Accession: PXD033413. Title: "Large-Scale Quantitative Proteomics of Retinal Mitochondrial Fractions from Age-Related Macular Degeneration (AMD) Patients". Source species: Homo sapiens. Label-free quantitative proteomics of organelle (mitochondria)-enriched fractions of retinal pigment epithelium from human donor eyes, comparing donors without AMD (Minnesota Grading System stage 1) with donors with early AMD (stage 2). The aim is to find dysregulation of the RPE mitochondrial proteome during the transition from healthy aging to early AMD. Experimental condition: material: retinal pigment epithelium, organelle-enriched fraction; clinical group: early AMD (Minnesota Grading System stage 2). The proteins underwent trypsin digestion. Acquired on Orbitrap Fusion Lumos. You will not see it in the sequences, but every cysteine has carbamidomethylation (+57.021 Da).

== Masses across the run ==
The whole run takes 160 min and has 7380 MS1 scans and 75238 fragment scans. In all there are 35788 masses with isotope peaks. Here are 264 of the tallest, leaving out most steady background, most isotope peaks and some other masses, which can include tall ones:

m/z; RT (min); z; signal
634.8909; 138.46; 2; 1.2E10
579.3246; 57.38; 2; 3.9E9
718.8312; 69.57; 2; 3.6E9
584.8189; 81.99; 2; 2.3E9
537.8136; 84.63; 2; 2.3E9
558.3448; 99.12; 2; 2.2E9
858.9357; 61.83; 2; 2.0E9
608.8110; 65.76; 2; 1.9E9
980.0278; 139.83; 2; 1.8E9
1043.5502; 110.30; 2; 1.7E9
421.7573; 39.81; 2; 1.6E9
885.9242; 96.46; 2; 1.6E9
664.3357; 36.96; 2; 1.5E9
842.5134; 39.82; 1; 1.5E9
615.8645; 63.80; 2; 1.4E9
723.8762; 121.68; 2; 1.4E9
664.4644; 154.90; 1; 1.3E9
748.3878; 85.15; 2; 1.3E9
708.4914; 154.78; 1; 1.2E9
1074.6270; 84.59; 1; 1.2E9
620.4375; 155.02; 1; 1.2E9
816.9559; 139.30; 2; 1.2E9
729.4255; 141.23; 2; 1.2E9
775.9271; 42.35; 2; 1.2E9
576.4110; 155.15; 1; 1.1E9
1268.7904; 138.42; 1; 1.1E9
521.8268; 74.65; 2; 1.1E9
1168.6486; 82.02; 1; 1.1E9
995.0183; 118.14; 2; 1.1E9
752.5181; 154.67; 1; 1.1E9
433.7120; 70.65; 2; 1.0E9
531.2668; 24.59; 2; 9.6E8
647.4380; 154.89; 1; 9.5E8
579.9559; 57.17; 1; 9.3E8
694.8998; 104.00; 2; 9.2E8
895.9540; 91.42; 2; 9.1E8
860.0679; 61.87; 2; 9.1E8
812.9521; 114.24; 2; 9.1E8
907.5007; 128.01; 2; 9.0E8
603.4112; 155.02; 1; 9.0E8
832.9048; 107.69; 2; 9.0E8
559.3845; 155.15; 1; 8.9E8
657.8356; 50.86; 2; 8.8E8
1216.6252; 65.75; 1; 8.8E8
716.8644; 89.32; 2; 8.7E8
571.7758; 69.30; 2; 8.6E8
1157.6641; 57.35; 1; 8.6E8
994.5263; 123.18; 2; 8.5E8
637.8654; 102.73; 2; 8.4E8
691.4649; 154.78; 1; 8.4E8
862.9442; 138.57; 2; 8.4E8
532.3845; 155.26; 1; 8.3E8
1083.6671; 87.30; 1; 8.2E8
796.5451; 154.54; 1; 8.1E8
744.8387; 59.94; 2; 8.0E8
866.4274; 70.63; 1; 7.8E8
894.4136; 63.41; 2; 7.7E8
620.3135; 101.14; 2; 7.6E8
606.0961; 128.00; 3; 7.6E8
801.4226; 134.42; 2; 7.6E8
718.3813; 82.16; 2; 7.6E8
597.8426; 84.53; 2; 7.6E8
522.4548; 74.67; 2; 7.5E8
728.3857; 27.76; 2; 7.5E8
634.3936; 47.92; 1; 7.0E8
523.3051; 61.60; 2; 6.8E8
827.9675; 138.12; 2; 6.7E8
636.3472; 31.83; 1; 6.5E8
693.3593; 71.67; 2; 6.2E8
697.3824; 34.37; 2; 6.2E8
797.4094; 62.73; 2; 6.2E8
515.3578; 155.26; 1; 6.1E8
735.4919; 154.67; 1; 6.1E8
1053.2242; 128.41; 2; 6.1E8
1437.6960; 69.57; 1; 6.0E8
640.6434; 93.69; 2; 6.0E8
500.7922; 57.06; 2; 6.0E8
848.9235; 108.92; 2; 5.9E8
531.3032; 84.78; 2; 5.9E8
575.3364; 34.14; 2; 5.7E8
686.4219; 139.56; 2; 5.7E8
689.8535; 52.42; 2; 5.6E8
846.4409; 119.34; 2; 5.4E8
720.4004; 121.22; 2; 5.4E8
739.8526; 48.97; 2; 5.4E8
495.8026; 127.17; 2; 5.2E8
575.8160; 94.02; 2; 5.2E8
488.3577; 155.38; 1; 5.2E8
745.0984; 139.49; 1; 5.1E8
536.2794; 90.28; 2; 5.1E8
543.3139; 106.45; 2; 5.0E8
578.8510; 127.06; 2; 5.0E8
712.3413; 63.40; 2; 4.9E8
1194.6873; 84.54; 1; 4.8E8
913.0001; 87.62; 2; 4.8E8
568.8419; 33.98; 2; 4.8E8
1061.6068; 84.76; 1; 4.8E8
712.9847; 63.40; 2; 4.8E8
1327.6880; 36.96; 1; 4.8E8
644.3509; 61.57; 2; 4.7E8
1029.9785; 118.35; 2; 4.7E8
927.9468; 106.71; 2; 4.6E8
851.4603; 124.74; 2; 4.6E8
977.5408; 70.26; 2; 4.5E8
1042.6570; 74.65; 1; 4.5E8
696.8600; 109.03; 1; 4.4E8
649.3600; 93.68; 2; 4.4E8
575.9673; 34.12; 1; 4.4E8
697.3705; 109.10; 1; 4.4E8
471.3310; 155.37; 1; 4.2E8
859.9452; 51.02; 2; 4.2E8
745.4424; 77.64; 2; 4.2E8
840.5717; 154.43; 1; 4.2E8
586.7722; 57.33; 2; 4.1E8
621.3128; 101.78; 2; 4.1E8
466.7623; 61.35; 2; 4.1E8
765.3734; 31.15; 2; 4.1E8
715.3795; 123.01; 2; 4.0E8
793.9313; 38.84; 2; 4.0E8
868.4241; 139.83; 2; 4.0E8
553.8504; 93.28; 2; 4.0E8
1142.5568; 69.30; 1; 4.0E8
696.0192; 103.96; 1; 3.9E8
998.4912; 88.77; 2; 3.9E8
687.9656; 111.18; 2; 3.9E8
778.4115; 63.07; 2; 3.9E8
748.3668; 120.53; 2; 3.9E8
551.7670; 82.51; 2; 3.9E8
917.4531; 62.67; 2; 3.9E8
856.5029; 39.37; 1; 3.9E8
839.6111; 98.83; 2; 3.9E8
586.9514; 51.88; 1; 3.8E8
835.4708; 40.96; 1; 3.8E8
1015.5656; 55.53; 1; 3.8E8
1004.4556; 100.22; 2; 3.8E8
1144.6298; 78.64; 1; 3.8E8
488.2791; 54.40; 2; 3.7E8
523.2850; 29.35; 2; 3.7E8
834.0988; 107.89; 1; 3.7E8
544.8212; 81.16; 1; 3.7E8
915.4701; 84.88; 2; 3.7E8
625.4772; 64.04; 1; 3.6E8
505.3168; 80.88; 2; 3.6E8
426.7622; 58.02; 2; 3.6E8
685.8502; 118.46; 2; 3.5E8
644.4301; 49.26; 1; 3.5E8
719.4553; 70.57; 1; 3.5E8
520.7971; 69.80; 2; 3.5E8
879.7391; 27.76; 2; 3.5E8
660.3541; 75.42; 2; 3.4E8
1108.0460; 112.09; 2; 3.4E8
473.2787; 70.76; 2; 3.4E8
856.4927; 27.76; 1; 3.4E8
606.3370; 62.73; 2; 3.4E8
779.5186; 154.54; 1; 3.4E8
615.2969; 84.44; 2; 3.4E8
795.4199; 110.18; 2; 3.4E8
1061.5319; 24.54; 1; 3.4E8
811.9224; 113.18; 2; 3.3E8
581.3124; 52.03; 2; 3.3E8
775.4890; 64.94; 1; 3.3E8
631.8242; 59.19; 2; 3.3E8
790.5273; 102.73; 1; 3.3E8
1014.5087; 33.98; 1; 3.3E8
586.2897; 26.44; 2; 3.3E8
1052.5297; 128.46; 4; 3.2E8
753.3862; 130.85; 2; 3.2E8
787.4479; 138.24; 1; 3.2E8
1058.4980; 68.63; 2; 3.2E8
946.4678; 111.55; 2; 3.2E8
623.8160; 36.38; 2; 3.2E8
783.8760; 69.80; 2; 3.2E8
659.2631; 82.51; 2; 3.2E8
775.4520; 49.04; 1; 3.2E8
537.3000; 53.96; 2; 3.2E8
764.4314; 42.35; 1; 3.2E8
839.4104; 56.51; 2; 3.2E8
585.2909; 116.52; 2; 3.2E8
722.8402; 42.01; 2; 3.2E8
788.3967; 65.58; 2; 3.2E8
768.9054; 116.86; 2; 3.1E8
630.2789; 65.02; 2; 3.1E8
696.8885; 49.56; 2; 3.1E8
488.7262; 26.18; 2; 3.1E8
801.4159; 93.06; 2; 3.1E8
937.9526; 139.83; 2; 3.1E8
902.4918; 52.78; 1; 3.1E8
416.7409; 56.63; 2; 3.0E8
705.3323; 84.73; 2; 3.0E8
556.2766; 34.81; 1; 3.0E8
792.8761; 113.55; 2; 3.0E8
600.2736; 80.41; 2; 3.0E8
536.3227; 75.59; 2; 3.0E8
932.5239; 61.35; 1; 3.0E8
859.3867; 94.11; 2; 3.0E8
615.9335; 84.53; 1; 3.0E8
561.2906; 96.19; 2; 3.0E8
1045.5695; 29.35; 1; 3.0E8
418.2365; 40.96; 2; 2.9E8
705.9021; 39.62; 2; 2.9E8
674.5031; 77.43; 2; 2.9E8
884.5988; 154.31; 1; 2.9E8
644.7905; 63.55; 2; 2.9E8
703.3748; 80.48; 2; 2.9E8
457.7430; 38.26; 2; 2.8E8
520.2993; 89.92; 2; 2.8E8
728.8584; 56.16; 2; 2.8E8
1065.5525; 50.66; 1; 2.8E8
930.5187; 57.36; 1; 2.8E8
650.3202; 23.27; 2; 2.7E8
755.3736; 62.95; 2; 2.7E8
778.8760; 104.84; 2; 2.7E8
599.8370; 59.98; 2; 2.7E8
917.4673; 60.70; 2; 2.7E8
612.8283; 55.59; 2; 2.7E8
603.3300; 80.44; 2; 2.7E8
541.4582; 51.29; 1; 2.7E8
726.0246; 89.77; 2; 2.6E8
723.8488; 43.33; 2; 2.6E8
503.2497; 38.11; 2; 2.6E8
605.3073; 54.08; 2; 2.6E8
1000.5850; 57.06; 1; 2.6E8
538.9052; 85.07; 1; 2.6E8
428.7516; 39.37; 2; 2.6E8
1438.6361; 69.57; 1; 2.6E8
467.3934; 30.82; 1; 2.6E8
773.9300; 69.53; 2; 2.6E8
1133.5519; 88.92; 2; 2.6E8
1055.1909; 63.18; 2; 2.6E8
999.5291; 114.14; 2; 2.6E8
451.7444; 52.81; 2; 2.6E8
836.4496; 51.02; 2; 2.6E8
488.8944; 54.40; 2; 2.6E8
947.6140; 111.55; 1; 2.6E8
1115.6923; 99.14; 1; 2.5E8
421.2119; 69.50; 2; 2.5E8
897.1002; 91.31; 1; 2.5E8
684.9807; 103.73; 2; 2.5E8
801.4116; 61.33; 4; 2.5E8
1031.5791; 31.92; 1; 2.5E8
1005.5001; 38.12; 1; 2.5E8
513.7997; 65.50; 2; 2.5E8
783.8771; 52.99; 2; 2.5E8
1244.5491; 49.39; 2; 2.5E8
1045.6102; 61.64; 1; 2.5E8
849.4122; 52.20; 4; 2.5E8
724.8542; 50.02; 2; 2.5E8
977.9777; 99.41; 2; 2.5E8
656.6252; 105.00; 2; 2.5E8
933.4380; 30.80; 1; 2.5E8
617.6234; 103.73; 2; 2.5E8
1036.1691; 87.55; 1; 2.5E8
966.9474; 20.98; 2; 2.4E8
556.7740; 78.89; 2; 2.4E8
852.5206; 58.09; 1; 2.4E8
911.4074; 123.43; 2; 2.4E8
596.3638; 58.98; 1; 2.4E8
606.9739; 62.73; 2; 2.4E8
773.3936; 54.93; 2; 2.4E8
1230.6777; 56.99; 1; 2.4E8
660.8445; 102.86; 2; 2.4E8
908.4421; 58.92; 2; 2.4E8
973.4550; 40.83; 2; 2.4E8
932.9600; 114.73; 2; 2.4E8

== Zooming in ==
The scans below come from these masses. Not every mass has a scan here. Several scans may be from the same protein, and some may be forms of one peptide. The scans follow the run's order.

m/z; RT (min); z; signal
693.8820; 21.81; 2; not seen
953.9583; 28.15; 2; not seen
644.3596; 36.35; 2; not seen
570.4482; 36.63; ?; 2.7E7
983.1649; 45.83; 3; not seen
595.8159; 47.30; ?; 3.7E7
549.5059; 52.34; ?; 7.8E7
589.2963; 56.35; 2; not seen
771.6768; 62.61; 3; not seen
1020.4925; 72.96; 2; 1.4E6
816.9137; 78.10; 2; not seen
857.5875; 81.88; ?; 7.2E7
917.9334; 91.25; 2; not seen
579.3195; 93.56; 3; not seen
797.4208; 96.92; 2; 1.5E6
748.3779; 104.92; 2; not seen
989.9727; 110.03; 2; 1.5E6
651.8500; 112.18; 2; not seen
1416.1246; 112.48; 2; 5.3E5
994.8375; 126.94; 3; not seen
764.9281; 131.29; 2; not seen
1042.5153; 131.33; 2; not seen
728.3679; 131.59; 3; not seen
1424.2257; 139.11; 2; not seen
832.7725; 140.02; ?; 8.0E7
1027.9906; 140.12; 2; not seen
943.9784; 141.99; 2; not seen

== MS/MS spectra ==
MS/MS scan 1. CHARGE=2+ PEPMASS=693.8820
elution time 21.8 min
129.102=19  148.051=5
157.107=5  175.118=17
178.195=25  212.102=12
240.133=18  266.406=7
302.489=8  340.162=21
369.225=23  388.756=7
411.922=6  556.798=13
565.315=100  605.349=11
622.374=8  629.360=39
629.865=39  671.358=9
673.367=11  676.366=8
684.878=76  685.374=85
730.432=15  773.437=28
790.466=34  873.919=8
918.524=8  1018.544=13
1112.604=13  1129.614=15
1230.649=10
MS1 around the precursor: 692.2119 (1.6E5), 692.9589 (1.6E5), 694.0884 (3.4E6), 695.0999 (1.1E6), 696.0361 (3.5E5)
Interpreted peaks: y1 +R 175.12; y3 +PP 369.23; y5 +PR 622.37; y7 +PA 790.47; y8 +Q 918.52; y10 +PN 1129.61; y10(2+) 565.32; y11(2+) +K 629.36; b9 1018.54; y1-H2O 157.11; y5-NH3 605.35; y7-NH3 773.44; y10-NH3 1112.60; y10-NH3(2+) 556.80; b2-H2O 240.13; parent-H2O(2+) 684.88; parent-NH3(2+) 685.37; int. PN 212.10; int. PNQ 340.16; y11(2+) iso1 629.87
Peptide: EKPNQPAPRPPR, firm

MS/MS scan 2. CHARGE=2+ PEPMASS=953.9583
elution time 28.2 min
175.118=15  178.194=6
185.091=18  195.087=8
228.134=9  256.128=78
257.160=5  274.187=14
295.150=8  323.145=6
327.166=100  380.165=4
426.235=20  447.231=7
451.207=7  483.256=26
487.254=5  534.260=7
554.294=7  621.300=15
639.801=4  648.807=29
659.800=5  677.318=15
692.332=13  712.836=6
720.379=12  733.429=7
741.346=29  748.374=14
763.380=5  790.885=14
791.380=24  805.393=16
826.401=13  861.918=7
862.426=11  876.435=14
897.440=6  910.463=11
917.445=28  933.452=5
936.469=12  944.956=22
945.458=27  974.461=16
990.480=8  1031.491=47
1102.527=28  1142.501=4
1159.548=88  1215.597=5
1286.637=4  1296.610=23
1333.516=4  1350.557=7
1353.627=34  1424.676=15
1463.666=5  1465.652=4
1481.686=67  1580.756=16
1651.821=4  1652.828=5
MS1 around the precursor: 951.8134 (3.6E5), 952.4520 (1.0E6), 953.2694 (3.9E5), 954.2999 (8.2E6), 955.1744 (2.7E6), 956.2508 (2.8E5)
Interpreted peaks: y1 +R 175.12; y5 447.23; y6 +S 534.26; y7 +S 621.30; y8 +A 692.33; y9 +A 763.38; y11 +PG 917.45; y12 +G 974.46; y13 +G 1031.49; y14 +A 1102.53; y15 +G 1159.55; y16 +H 1296.61; y16(2+) 648.81; y17 +G 1353.63; y17(2+) 677.32; y18 +A 1424.68; y18(2+) 712.84; y19 +G 1481.69; y19(2+) 741.35; y20 +V 1580.76; y20(2+) 790.89; y21(2+) +A 826.40; y22(2+) +A 861.92; y23(2+) +A 897.44; b2 +(+42.01)-AA 185.09; b3 +A 256.13; b4 +A 327.17; b5 +V 426.24; b6 +G 483.26; b7 +A 554.29; b9 +GH 748.37; b10 +G 805.39; b11 +A 876.44; b12 +G 933.45; b13 +G 990.48; b16 +PGA 1215.60; b17 +A 1286.64; y16-H2O(2+) 639.80; y19-H2O 1463.67; a3 228.13; a9 720.38; parent-H2O(2+) 944.96; parent-NH3(2+) 945.46; int. GH 195.09; int. GAGH 323.15; y20(2+) iso1 791.38; y22(2+) iso1 862.43
Peptide: (+42.01)-AAAAVGAGHGAGGPGAASSSGGAR, firm

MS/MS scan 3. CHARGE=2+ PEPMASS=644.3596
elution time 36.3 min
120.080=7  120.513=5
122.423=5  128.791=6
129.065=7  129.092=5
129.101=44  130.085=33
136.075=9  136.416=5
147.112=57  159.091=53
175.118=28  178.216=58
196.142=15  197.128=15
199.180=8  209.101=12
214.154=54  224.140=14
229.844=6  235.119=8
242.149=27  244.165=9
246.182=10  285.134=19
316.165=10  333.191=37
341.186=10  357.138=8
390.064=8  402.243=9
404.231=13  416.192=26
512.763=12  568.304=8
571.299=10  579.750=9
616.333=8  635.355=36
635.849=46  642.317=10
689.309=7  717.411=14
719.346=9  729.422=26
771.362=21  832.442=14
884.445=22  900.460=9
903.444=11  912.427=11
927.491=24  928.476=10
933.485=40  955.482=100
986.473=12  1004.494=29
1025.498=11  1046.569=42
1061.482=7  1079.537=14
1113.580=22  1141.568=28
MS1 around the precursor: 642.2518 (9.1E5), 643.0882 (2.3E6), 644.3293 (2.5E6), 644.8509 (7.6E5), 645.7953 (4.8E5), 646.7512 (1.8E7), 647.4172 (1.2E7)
Interpreted peaks: y1 +K 147.11; y2 +V 246.18; y6 717.41; y7 +D 832.44; y8 +T 933.49; y9 +I 1046.57; b2 +QI 242.15; y1-H2O 129.10; y1-NH3 130.09; b2-H2O 224.14; b8-NH3 912.43; b9-H2O(2+) 512.76; a2 214.15; parent-H2O(2+) 635.36; parent-NH3(2+) 635.85
Peptide: QIITDKDDLVK, firm
Likely also present: IQERDELAWK (2+, m/z 644.34): y2 333.19; y3 404.23; b5 642.32; b6 771.36; b7 884.45; b8 955.48

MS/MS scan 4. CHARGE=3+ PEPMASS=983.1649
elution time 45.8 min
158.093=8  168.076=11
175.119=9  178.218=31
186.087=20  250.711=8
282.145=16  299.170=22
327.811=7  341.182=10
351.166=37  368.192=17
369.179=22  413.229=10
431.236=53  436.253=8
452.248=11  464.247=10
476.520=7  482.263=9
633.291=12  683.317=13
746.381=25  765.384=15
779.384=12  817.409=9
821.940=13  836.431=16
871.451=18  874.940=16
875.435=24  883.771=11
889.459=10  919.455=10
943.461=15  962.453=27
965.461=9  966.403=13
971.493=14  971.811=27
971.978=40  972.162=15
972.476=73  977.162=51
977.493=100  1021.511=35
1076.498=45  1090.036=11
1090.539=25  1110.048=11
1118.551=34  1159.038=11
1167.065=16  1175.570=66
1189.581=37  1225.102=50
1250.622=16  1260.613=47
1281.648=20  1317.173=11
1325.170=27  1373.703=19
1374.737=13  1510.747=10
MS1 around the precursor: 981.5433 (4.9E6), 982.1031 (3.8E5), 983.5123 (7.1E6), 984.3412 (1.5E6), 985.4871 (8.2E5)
Interpreted peaks: nothing assigned
Peptide: none found

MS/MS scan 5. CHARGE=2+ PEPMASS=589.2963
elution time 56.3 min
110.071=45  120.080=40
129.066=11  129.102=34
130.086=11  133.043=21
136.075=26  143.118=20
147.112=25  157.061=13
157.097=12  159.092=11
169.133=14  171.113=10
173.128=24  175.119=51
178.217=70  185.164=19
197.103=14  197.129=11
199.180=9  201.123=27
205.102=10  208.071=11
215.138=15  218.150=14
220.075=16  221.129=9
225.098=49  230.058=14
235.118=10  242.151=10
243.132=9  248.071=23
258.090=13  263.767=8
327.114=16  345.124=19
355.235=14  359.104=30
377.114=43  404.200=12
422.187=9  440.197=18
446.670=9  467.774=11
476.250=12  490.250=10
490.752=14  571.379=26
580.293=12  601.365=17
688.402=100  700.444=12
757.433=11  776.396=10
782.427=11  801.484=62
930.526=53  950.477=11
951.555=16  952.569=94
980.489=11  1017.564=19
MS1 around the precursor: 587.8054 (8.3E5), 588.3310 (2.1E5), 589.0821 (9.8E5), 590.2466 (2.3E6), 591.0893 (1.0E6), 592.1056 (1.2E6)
Interpreted peaks: y1 +R 175.12; y5 601.37; y6 +S 688.40; y7 +I 801.48; y8 +E 930.53; y9 +S 1017.56; b2 +CS 248.07; b3 +E 377.11; b2-H2O 230.06; b3-H2O 359.10; a1 133.04; a2 220.08; parent-H2O(2+) 580.29
Peptide: CSEISAELIR, firm

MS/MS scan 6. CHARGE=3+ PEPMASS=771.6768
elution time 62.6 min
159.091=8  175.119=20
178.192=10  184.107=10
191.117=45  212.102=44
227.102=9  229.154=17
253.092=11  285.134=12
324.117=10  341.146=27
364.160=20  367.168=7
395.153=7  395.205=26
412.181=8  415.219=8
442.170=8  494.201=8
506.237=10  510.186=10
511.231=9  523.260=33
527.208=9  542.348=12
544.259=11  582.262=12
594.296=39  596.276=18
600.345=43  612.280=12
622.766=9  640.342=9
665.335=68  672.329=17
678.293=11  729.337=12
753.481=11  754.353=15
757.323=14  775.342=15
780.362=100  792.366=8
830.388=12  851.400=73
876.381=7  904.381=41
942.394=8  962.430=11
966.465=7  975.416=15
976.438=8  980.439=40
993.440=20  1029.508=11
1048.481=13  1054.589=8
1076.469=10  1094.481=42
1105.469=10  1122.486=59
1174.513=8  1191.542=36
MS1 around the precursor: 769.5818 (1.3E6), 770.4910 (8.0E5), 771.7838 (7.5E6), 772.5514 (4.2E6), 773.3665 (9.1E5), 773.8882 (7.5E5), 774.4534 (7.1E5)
Interpreted peaks: y1 +R 175.12; y3 +GY 395.21; y4 +Q 523.26; y5 +A 594.30; y6 +A 665.34; y7 +D 780.36; y8 +A 851.40; y9 +E 980.44; y10 +N 1094.48; y11 +P 1191.54; y11(2+) 596.28; b5 582.26; b6 +F 729.34; b7 +T 830.39; b8 +Y 993.44; b9 +E 1122.49; y4-NH3 506.24; y9-H2O 962.43; y10-H2O 1076.47; y11-NH3 1174.51; b8-H2O 975.42; a2 191.12; int. PN-CO 184.11; int. PN 212.10; int. PE 227.10; int. HF 285.13; int. EPN 341.15; int. PEH 364.16; int. PNEA 412.18; int. FPEH 511.23; int. PNEAD 527.21; int. PEHFT 612.28; int. PEHFTY 775.34
Peptide: AFPEHFTYEPNEADAAQGYR, firm

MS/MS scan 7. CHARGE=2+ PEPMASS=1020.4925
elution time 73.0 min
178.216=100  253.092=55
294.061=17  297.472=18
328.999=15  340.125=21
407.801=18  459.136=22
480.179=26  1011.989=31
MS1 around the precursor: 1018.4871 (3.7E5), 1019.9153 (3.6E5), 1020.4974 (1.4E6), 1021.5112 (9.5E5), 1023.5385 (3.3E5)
Interpreted peaks: b2 +DH 253.09; b3 +S 340.13; b5-H2O 480.18
Peptide: DHSASFSNSSYLQNQLLK with an M+1 precursor, tentative

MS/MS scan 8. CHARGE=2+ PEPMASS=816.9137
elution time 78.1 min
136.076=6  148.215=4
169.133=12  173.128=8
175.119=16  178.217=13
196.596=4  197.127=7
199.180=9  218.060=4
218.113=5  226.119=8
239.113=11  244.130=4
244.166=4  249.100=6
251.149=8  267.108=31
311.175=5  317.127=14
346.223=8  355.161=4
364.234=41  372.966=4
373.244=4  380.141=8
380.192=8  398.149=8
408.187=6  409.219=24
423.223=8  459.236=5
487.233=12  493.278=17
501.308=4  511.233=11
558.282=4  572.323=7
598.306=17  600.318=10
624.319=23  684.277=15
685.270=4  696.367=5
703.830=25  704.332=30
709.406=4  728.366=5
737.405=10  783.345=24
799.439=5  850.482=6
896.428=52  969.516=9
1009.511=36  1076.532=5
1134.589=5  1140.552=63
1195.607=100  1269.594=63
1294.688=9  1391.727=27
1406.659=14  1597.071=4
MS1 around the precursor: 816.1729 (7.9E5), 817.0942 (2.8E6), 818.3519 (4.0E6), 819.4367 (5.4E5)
Interpreted peaks: y1 +R 175.12; y3 +AY 409.22; y5 +CD 684.28; y6 +V 783.35; y7 +L 896.43; y8 +I 1009.51; y9 +M 1140.55; y10 +E 1269.59; y11 +H 1406.66; y11(2+) 703.83; b3 +LLH 364.23; b4 +E 493.28; b5 +M 624.32; b6 +I 737.41; b7 +L 850.48; b3-H2O 346.22; a2 199.18; a6 709.41; int. HE-CO 239.11; int. HE-H2O 249.10; int. LH 251.15; int. HE 267.11; int. HEM-H2O 380.14; int. LHE 380.19; int. HEM 398.15; int. LHEM 511.23; Y immonium 136.08; y11(2+) iso1 704.33
Peptide: LLHEMILVCDAYR, firm

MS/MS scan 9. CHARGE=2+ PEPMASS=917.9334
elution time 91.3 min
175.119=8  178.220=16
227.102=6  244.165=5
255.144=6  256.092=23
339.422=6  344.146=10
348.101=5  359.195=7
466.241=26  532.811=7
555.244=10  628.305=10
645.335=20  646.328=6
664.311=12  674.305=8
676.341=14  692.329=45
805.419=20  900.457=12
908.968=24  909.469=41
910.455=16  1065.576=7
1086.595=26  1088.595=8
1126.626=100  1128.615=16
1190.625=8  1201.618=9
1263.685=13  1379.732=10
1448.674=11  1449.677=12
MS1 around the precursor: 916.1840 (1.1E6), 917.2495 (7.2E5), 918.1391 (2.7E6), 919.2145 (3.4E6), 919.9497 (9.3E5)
Interpreted peaks: y2 +HV 255.14; y4 +PN 466.24; y6 +PE 692.33; y7 +L 805.42; y10 +PAL 1086.60; y11 +D 1201.62; y13 +SC 1448.67; b3-H2O 256.09; y13 iso1 1449.68
Peptide: DTGISCDPALLPEPNHV, good

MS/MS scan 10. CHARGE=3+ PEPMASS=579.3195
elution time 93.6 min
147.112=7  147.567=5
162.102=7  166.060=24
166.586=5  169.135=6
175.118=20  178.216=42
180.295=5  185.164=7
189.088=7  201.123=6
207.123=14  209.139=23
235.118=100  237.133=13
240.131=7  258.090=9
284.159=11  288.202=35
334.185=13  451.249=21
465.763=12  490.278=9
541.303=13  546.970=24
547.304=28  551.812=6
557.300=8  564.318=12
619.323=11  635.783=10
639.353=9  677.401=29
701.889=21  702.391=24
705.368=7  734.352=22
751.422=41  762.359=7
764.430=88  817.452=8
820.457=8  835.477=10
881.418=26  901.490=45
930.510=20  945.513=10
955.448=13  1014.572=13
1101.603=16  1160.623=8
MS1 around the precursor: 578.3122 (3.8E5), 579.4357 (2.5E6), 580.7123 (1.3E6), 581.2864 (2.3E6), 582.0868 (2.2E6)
Interpreted peaks: y1 +R 175.12; y2 +L 288.20; y4 +FE 564.32; y5 +L 677.40; y6 +S 764.43; y7 +H 901.49; y7(2+) 451.25; y8 +L 1014.57; y9 +S 1101.60; y12(2+) +STL 701.89; y13(2+) +V 751.42; y14(3+) +H 546.97; b2 +PH 235.12; b3 +V 334.19; b8 835.48; b8-H2O 817.45; a2 207.12; int. ST 189.09; int. LS 201.12; int. HV-CO 209.14; int. HV 237.13; y14(3+) iso1 547.30; y12(2+) iso1 702.39
Peptide: PHVSTLSLHSLFELR, firm

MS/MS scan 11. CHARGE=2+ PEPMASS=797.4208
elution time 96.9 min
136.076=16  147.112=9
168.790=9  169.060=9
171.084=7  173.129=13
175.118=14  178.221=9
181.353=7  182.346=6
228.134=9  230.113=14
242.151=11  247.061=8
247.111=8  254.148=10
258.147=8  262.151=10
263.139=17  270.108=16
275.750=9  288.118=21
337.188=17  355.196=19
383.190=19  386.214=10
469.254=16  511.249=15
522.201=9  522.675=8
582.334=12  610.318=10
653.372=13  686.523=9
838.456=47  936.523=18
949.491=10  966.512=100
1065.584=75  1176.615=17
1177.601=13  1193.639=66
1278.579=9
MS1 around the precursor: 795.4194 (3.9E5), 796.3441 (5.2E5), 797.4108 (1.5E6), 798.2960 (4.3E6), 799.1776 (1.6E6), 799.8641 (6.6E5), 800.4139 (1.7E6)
Interpreted peaks: y1 +R 175.12; y3 +FF 469.25; y4 +L 582.33; y5 +A 653.37; y7 +GQ 838.46; y8 +Q 966.51; y9 +V 1065.58; y10 +Q 1193.64; b3 +EGT 288.12; y8-NH3 949.49; y10-NH3 1176.62; b2-H2O 169.06; b3-H2O 270.11; b4-H2O 383.19; b5-H2O 511.25; b6-H2O 610.32; int. QV 228.13; int. IQ 242.15
Peptide: EGTIQVQGQALFFR, firm

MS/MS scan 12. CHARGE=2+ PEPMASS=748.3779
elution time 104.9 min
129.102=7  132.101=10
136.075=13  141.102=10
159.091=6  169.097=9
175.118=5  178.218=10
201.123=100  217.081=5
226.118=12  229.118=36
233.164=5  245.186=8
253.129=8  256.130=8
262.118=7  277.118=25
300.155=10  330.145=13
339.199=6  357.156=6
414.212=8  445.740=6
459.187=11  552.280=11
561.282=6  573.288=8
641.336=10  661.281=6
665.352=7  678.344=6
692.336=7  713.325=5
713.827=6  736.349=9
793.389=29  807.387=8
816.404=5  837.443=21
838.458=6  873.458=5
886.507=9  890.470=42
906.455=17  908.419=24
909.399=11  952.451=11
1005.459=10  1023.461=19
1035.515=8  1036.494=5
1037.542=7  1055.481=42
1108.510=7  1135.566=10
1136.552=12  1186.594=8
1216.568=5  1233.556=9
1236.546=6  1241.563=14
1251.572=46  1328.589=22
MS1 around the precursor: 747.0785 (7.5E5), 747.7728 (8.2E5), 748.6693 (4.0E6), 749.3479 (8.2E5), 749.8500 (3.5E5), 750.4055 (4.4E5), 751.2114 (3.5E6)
Interpreted peaks: y1 +I 132.10; y2 +I 245.19; b2 +DI 229.12; b3 +A 300.16; b7 807.39; b8 +V 906.46; b10 +ET 1136.55; b11 +D 1251.57; b6-H2O 661.28; b11-H2O 1233.56; a2 201.12; Y immonium 136.08
Peptide: DIADTYKVETDII, firm

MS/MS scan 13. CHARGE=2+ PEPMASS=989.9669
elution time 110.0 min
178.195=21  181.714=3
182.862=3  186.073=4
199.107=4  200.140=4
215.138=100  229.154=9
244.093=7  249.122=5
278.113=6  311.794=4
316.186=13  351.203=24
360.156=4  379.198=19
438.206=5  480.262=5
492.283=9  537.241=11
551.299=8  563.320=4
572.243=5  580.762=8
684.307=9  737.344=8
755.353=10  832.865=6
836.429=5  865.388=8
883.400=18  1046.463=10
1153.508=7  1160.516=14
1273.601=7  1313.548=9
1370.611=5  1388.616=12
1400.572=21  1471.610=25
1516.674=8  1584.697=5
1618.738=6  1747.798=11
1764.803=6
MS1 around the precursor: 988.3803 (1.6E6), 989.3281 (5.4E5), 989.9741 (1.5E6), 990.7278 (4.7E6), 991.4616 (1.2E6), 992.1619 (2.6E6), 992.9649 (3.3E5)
Interpreted peaks: y2 +PV 215.14; y3 +T 316.19; b6 537.24; b7 +F 684.31; b8 +A 755.35; b9 +Q 883.40; b10 +Y 1046.46; b11 +N 1160.52; b11(2+) 580.76; b12 +L 1273.60; b13 +D 1388.62; b14 +Q 1516.67; b16 +FT 1764.80; b8-H2O 737.34; b9-H2O 865.39; b11-NH3(2+) 572.24; b13-H2O 1370.61; b16-NH3 1747.80; int. TP 199.11; int. DQ 244.09; int. FT 249.12; int. YN 278.11
Peptide: EGAAHAFAQYNLDQFTPV, firm

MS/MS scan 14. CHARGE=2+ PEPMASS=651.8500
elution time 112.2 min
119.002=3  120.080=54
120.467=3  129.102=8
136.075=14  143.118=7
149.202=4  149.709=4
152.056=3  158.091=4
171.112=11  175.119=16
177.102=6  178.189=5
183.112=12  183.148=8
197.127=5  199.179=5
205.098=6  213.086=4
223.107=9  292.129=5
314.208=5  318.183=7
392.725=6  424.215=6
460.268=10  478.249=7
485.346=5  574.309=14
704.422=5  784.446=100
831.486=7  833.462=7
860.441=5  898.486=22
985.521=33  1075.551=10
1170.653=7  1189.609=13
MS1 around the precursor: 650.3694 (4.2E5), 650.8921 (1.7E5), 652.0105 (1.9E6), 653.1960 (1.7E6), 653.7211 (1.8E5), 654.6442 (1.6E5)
Interpreted peaks: y1 +R 175.12; y3 +WV 460.27; y4 +N 574.31; y6 +PI 784.45; y6(2+) 392.73; y7 +N 898.49; y8 +S 985.52; y10 +GF 1189.61; b2 +LG 171.11; b3 +F 318.18; y1-NH3 158.09; a2 143.12; int. GF-CO 177.10; int. GF 205.10; int. GFS 292.13; F immonium 120.08
Peptide: LGFSNPINWVR, firm

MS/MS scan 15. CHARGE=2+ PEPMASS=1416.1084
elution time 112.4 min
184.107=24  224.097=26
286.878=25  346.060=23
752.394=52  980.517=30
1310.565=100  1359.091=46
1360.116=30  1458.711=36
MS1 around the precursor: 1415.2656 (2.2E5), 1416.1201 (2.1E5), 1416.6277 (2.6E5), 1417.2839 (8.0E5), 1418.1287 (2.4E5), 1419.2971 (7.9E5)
Interpreted peaks: y6 752.39; y12 1458.71; y22(2+) 1310.57; y23(2+) +P 1359.09; a2 184.11
Peptide: NPPPQDYESDDDSYEVLDLTEYAR, tentative

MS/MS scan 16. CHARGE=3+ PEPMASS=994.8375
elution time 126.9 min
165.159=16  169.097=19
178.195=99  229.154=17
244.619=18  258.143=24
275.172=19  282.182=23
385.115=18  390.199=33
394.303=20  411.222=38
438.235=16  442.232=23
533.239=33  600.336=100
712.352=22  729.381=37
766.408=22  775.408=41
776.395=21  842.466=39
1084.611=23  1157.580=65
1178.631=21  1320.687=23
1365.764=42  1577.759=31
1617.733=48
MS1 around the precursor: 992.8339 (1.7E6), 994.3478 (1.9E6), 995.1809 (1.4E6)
Interpreted peaks: y2 +QK 275.17; y3 +D 390.20; y5 +PI 600.34; y6 +E 729.38; y7 +L 842.47; y12 1365.76; y2-NH3 258.14; y6-NH3 712.35; b5-H2O 442.23; int. PA 169.10; int. PAL 282.18; int. EPAL 411.22
Peptide: ASTTVETTDPEKEVEPALELLEPIDQK, tentative

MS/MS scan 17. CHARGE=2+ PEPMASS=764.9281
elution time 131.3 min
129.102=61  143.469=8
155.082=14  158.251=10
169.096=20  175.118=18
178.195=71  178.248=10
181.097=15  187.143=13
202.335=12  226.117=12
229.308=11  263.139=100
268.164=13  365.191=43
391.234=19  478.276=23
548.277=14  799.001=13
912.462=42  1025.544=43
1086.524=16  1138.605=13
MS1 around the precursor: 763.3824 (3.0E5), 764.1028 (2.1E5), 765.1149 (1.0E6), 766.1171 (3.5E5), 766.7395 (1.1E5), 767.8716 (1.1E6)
Interpreted peaks: y2 +PF 263.14; y3 +K 391.23; b3 +LNH 365.19; b4 +L 478.28; b8 912.46; b9 +L 1025.54; b10 +L 1138.61; b5-NH3 548.28
Peptide: LNHLSFAELLKPF, firm

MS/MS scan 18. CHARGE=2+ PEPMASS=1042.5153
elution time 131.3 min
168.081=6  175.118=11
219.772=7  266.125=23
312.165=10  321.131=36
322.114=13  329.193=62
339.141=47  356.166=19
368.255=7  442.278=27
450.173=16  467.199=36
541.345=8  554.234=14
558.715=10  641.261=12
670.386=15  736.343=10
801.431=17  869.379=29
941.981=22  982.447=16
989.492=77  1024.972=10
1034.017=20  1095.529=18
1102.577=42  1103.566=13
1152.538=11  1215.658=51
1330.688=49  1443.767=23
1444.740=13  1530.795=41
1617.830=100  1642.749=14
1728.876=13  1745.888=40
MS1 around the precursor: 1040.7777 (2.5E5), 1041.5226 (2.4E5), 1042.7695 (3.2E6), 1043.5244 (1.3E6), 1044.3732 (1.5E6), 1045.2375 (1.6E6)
Interpreted peaks: y1 +R 175.12; y3 +PG 329.19; y4 +L 442.28; y5 +V 541.35; y6 +E 670.39; y7 +M 801.43; y9 +GM 989.49; y10 +L 1102.58; y11 +L 1215.66; y12 +D 1330.69; y13 +L 1443.77; y14 +S 1530.80; y15 +S 1617.83; y16 +Q 1745.89; y17(2+) +H 941.98; b3 +SNH 339.14; b4 +Q 467.20; b5 +S 554.23; b6 +S 641.26; b8 +LD 869.38; b9 +L 982.45; b10 +L 1095.53; b15 1642.75; y3-NH3 312.17; y16-NH3 1728.88; b3-H2O 321.13; b3-NH3 322.11; b4-NH3 450.17; b7-H2O 736.34; parent-NH3(2+) 1034.02; int. HQ 266.13
Peptide: SNHQSSLDLLGMMEVLPGR, firm

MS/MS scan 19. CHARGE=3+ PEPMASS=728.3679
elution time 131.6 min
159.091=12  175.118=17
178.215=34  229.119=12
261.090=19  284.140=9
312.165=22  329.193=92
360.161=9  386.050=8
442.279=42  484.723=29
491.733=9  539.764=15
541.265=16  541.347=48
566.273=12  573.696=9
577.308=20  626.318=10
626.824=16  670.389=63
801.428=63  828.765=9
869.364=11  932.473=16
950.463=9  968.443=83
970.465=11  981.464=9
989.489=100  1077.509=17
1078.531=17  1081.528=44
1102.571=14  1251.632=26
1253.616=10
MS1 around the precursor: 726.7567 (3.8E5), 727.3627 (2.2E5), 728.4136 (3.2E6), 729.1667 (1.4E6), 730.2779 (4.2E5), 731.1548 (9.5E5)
Relative to scan 18, the neutral mass is about 99.07 Da heavier. Recurring here: scan 18's y1, y3, y4, y5, y6, y7, y9 and y10. Shifted by that mass: that scan's b4 to 566.27 (b5 here), b8 to 968.44 (b9 here), b9 to 1081.53 (b10 here).
Interpreted peaks: y1 +R 175.12; y3 +PG 329.19; y4 +L 442.28; y5 +V 541.35; y6 +E 670.39; y7 +M 801.43; y8 +M 932.47; y9 +G 989.49; y10 +L 1102.57; b5 566.27; b9 968.44; b9(2+) 484.72; b10 +L 1081.53; b10(2+) 541.27; b12 +LG 1251.63; b12(2+) 626.32; y3-NH3 312.17; int. LD 229.12; int. ME 261.09; int. MEV 360.16
Peptide: VSNHQSSLDLLGMMEVLPGR, firm

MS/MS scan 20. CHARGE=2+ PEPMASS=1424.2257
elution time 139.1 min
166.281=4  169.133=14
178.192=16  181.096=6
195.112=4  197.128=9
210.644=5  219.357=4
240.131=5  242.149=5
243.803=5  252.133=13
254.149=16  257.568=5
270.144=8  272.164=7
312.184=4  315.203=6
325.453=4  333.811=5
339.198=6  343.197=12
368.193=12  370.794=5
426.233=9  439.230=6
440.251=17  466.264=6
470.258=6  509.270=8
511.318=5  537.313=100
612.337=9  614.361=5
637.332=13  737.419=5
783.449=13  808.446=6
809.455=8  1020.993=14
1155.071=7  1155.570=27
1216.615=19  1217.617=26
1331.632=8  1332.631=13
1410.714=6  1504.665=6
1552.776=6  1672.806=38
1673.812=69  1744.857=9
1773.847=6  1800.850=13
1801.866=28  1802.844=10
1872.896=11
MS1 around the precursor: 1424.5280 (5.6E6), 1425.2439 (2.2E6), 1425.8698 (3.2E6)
Interpreted peaks: y5 537.31; y7 +FV 783.45; y11 1216.62; y12 +D 1331.63; y15 +PLM 1672.81; y17 +GA 1800.85; y23(2+) 1155.07; b3 +LSA 272.16; b4 +A 343.20; b5 +P 440.25; b8 +VPT 737.42; b9 +A 808.45; b3-H2O 254.15; a4 315.20; int. PTA-H2O 252.13; int. PTA 270.14; int. PAAGA 368.19; int. PVPTA 466.26; int. PTAPAA 509.27; y11 iso1 1217.62; y15 iso1 1673.81
Peptide: LSAAPVPTAPAAGAPLMDFGNDFVPPAPR, good

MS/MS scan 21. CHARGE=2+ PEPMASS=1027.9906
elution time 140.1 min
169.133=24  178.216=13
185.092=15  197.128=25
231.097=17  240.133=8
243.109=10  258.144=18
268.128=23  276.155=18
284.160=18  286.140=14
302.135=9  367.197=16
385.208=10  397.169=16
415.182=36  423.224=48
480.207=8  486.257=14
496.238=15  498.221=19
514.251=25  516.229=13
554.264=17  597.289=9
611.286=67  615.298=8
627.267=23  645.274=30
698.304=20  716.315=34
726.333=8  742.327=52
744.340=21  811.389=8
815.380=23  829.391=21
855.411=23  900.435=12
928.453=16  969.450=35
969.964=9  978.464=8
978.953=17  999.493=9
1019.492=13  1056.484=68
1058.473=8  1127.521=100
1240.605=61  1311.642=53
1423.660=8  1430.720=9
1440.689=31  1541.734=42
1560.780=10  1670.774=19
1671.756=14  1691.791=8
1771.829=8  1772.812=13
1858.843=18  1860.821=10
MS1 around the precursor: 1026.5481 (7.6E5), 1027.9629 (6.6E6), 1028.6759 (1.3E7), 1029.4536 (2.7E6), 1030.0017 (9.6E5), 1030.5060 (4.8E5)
Interpreted peaks: y2 +EK 276.16; y3 +F 423.22; y4 +M 554.26; y5 +G 611.29; y6 +M 742.33; y7 +L 855.41; y8 +N 969.45; y9 +S 1056.48; y10 +A 1127.52; y11 +L 1240.61; y12 +A 1311.64; y13 +E 1440.69; y14 +T 1541.73; y15 +E 1670.77; y16 +T 1771.83; y17 +S 1858.84; y18(2+) +P 978.46; b2 +VP 197.13; b3 +S 284.16; b4 +T 385.21; b5 +E 514.25; b6 +T 615.30; b7 +E 744.34; b8 +A 815.38; b9 +L 928.45; b10 +A 999.49; y2-H2O 258.14; y13-NH3 1423.66; b4-H2O 367.20; b5-H2O 496.24; b6-H2O 597.29; b7-H2O 726.33; a2 169.13; a5 486.26; int. PS 185.09; int. TE 231.10; int. PST-H2O 268.13; int. PST 286.14; int. TEA 302.14; int. PSTE 415.18; int. PSTET 516.23; int. PSTETE 645.27
Peptide: VPSTETEALASNLMGMFEK, firm

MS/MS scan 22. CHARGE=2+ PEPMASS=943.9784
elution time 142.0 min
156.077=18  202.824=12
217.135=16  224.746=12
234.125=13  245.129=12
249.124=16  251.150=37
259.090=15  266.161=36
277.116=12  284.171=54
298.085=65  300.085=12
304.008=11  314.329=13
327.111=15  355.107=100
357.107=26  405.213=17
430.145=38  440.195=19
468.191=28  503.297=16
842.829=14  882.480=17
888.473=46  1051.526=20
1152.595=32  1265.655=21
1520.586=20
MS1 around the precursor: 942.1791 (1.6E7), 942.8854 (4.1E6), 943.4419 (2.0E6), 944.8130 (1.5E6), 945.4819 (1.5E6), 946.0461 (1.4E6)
Interpreted peaks: y7 888.47; y8 +Y 1051.53; y10 +LT 1265.66; b2 +ML 245.13; a2 217.14
Peptide: MLETFLTYPMFQIPR, good

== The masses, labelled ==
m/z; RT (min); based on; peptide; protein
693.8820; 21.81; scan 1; EKPNQPAPRPPR; UBXN6
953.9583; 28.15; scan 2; (+42.01)-AAAAVGAGHGAGGPGAASSSGGAR; SLC35E1
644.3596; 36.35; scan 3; QIITDKDDLVK; VPS37A
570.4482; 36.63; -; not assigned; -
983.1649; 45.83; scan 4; not assigned; -
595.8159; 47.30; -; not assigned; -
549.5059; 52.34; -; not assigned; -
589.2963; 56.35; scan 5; CSEISAELIR; COG4
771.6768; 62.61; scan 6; AFPEHFTYEPNEADAAQGYR; GYS1
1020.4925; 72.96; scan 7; DHSASFSNSSYLQNQLLK with an M+1 precursor (uncertain); SBF2, if the peptide is right
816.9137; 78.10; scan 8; LLHEMILVCDAYR; COPB1
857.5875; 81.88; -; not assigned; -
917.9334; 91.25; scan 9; DTGISCDPALLPEPNHV; PRKAB1
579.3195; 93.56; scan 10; PHVSTLSLHSLFELR; SLC4A5
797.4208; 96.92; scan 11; EGTIQVQGQALFFR; ABHD14B
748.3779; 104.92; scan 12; DIADTYKVETDII; HSDL1
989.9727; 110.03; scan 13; EGAAHAFAQYNLDQFTPV; CAPZA2
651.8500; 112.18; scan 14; LGFSNPINWVR; MAIP1
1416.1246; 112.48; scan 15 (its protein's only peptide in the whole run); NPPPQDYESDDDSYEVLDLTEYAR (uncertain); FUNDC1, if the peptide is right (rests on one peptide)
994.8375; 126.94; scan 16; ASTTVETTDPEKEVEPALELLEPIDQK (uncertain); GDI1, if the peptide is right
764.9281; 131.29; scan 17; LNHLSFAELLKPF; TRAPPC8
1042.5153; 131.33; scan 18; SNHQSSLDLLGMMEVLPGR; AGPAT1
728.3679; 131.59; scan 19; VSNHQSSLDLLGMMEVLPGR; AGPAT1
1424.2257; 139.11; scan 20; LSAAPVPTAPAAGAPLMDFGNDFVPPAPR; RTN4
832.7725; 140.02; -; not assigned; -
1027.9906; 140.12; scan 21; VPSTETEALASNLMGMFEK; GDI1
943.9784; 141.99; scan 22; MLETFLTYPMFQIPR; RASGRF2

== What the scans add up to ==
- Scans 18 and 19: 2 peptides of 1-acyl-sn-glycerol-3-phosphate acyltransferase alpha (AGPAT1, Q99943). These scans cover residues 101-120 of its 283 residues.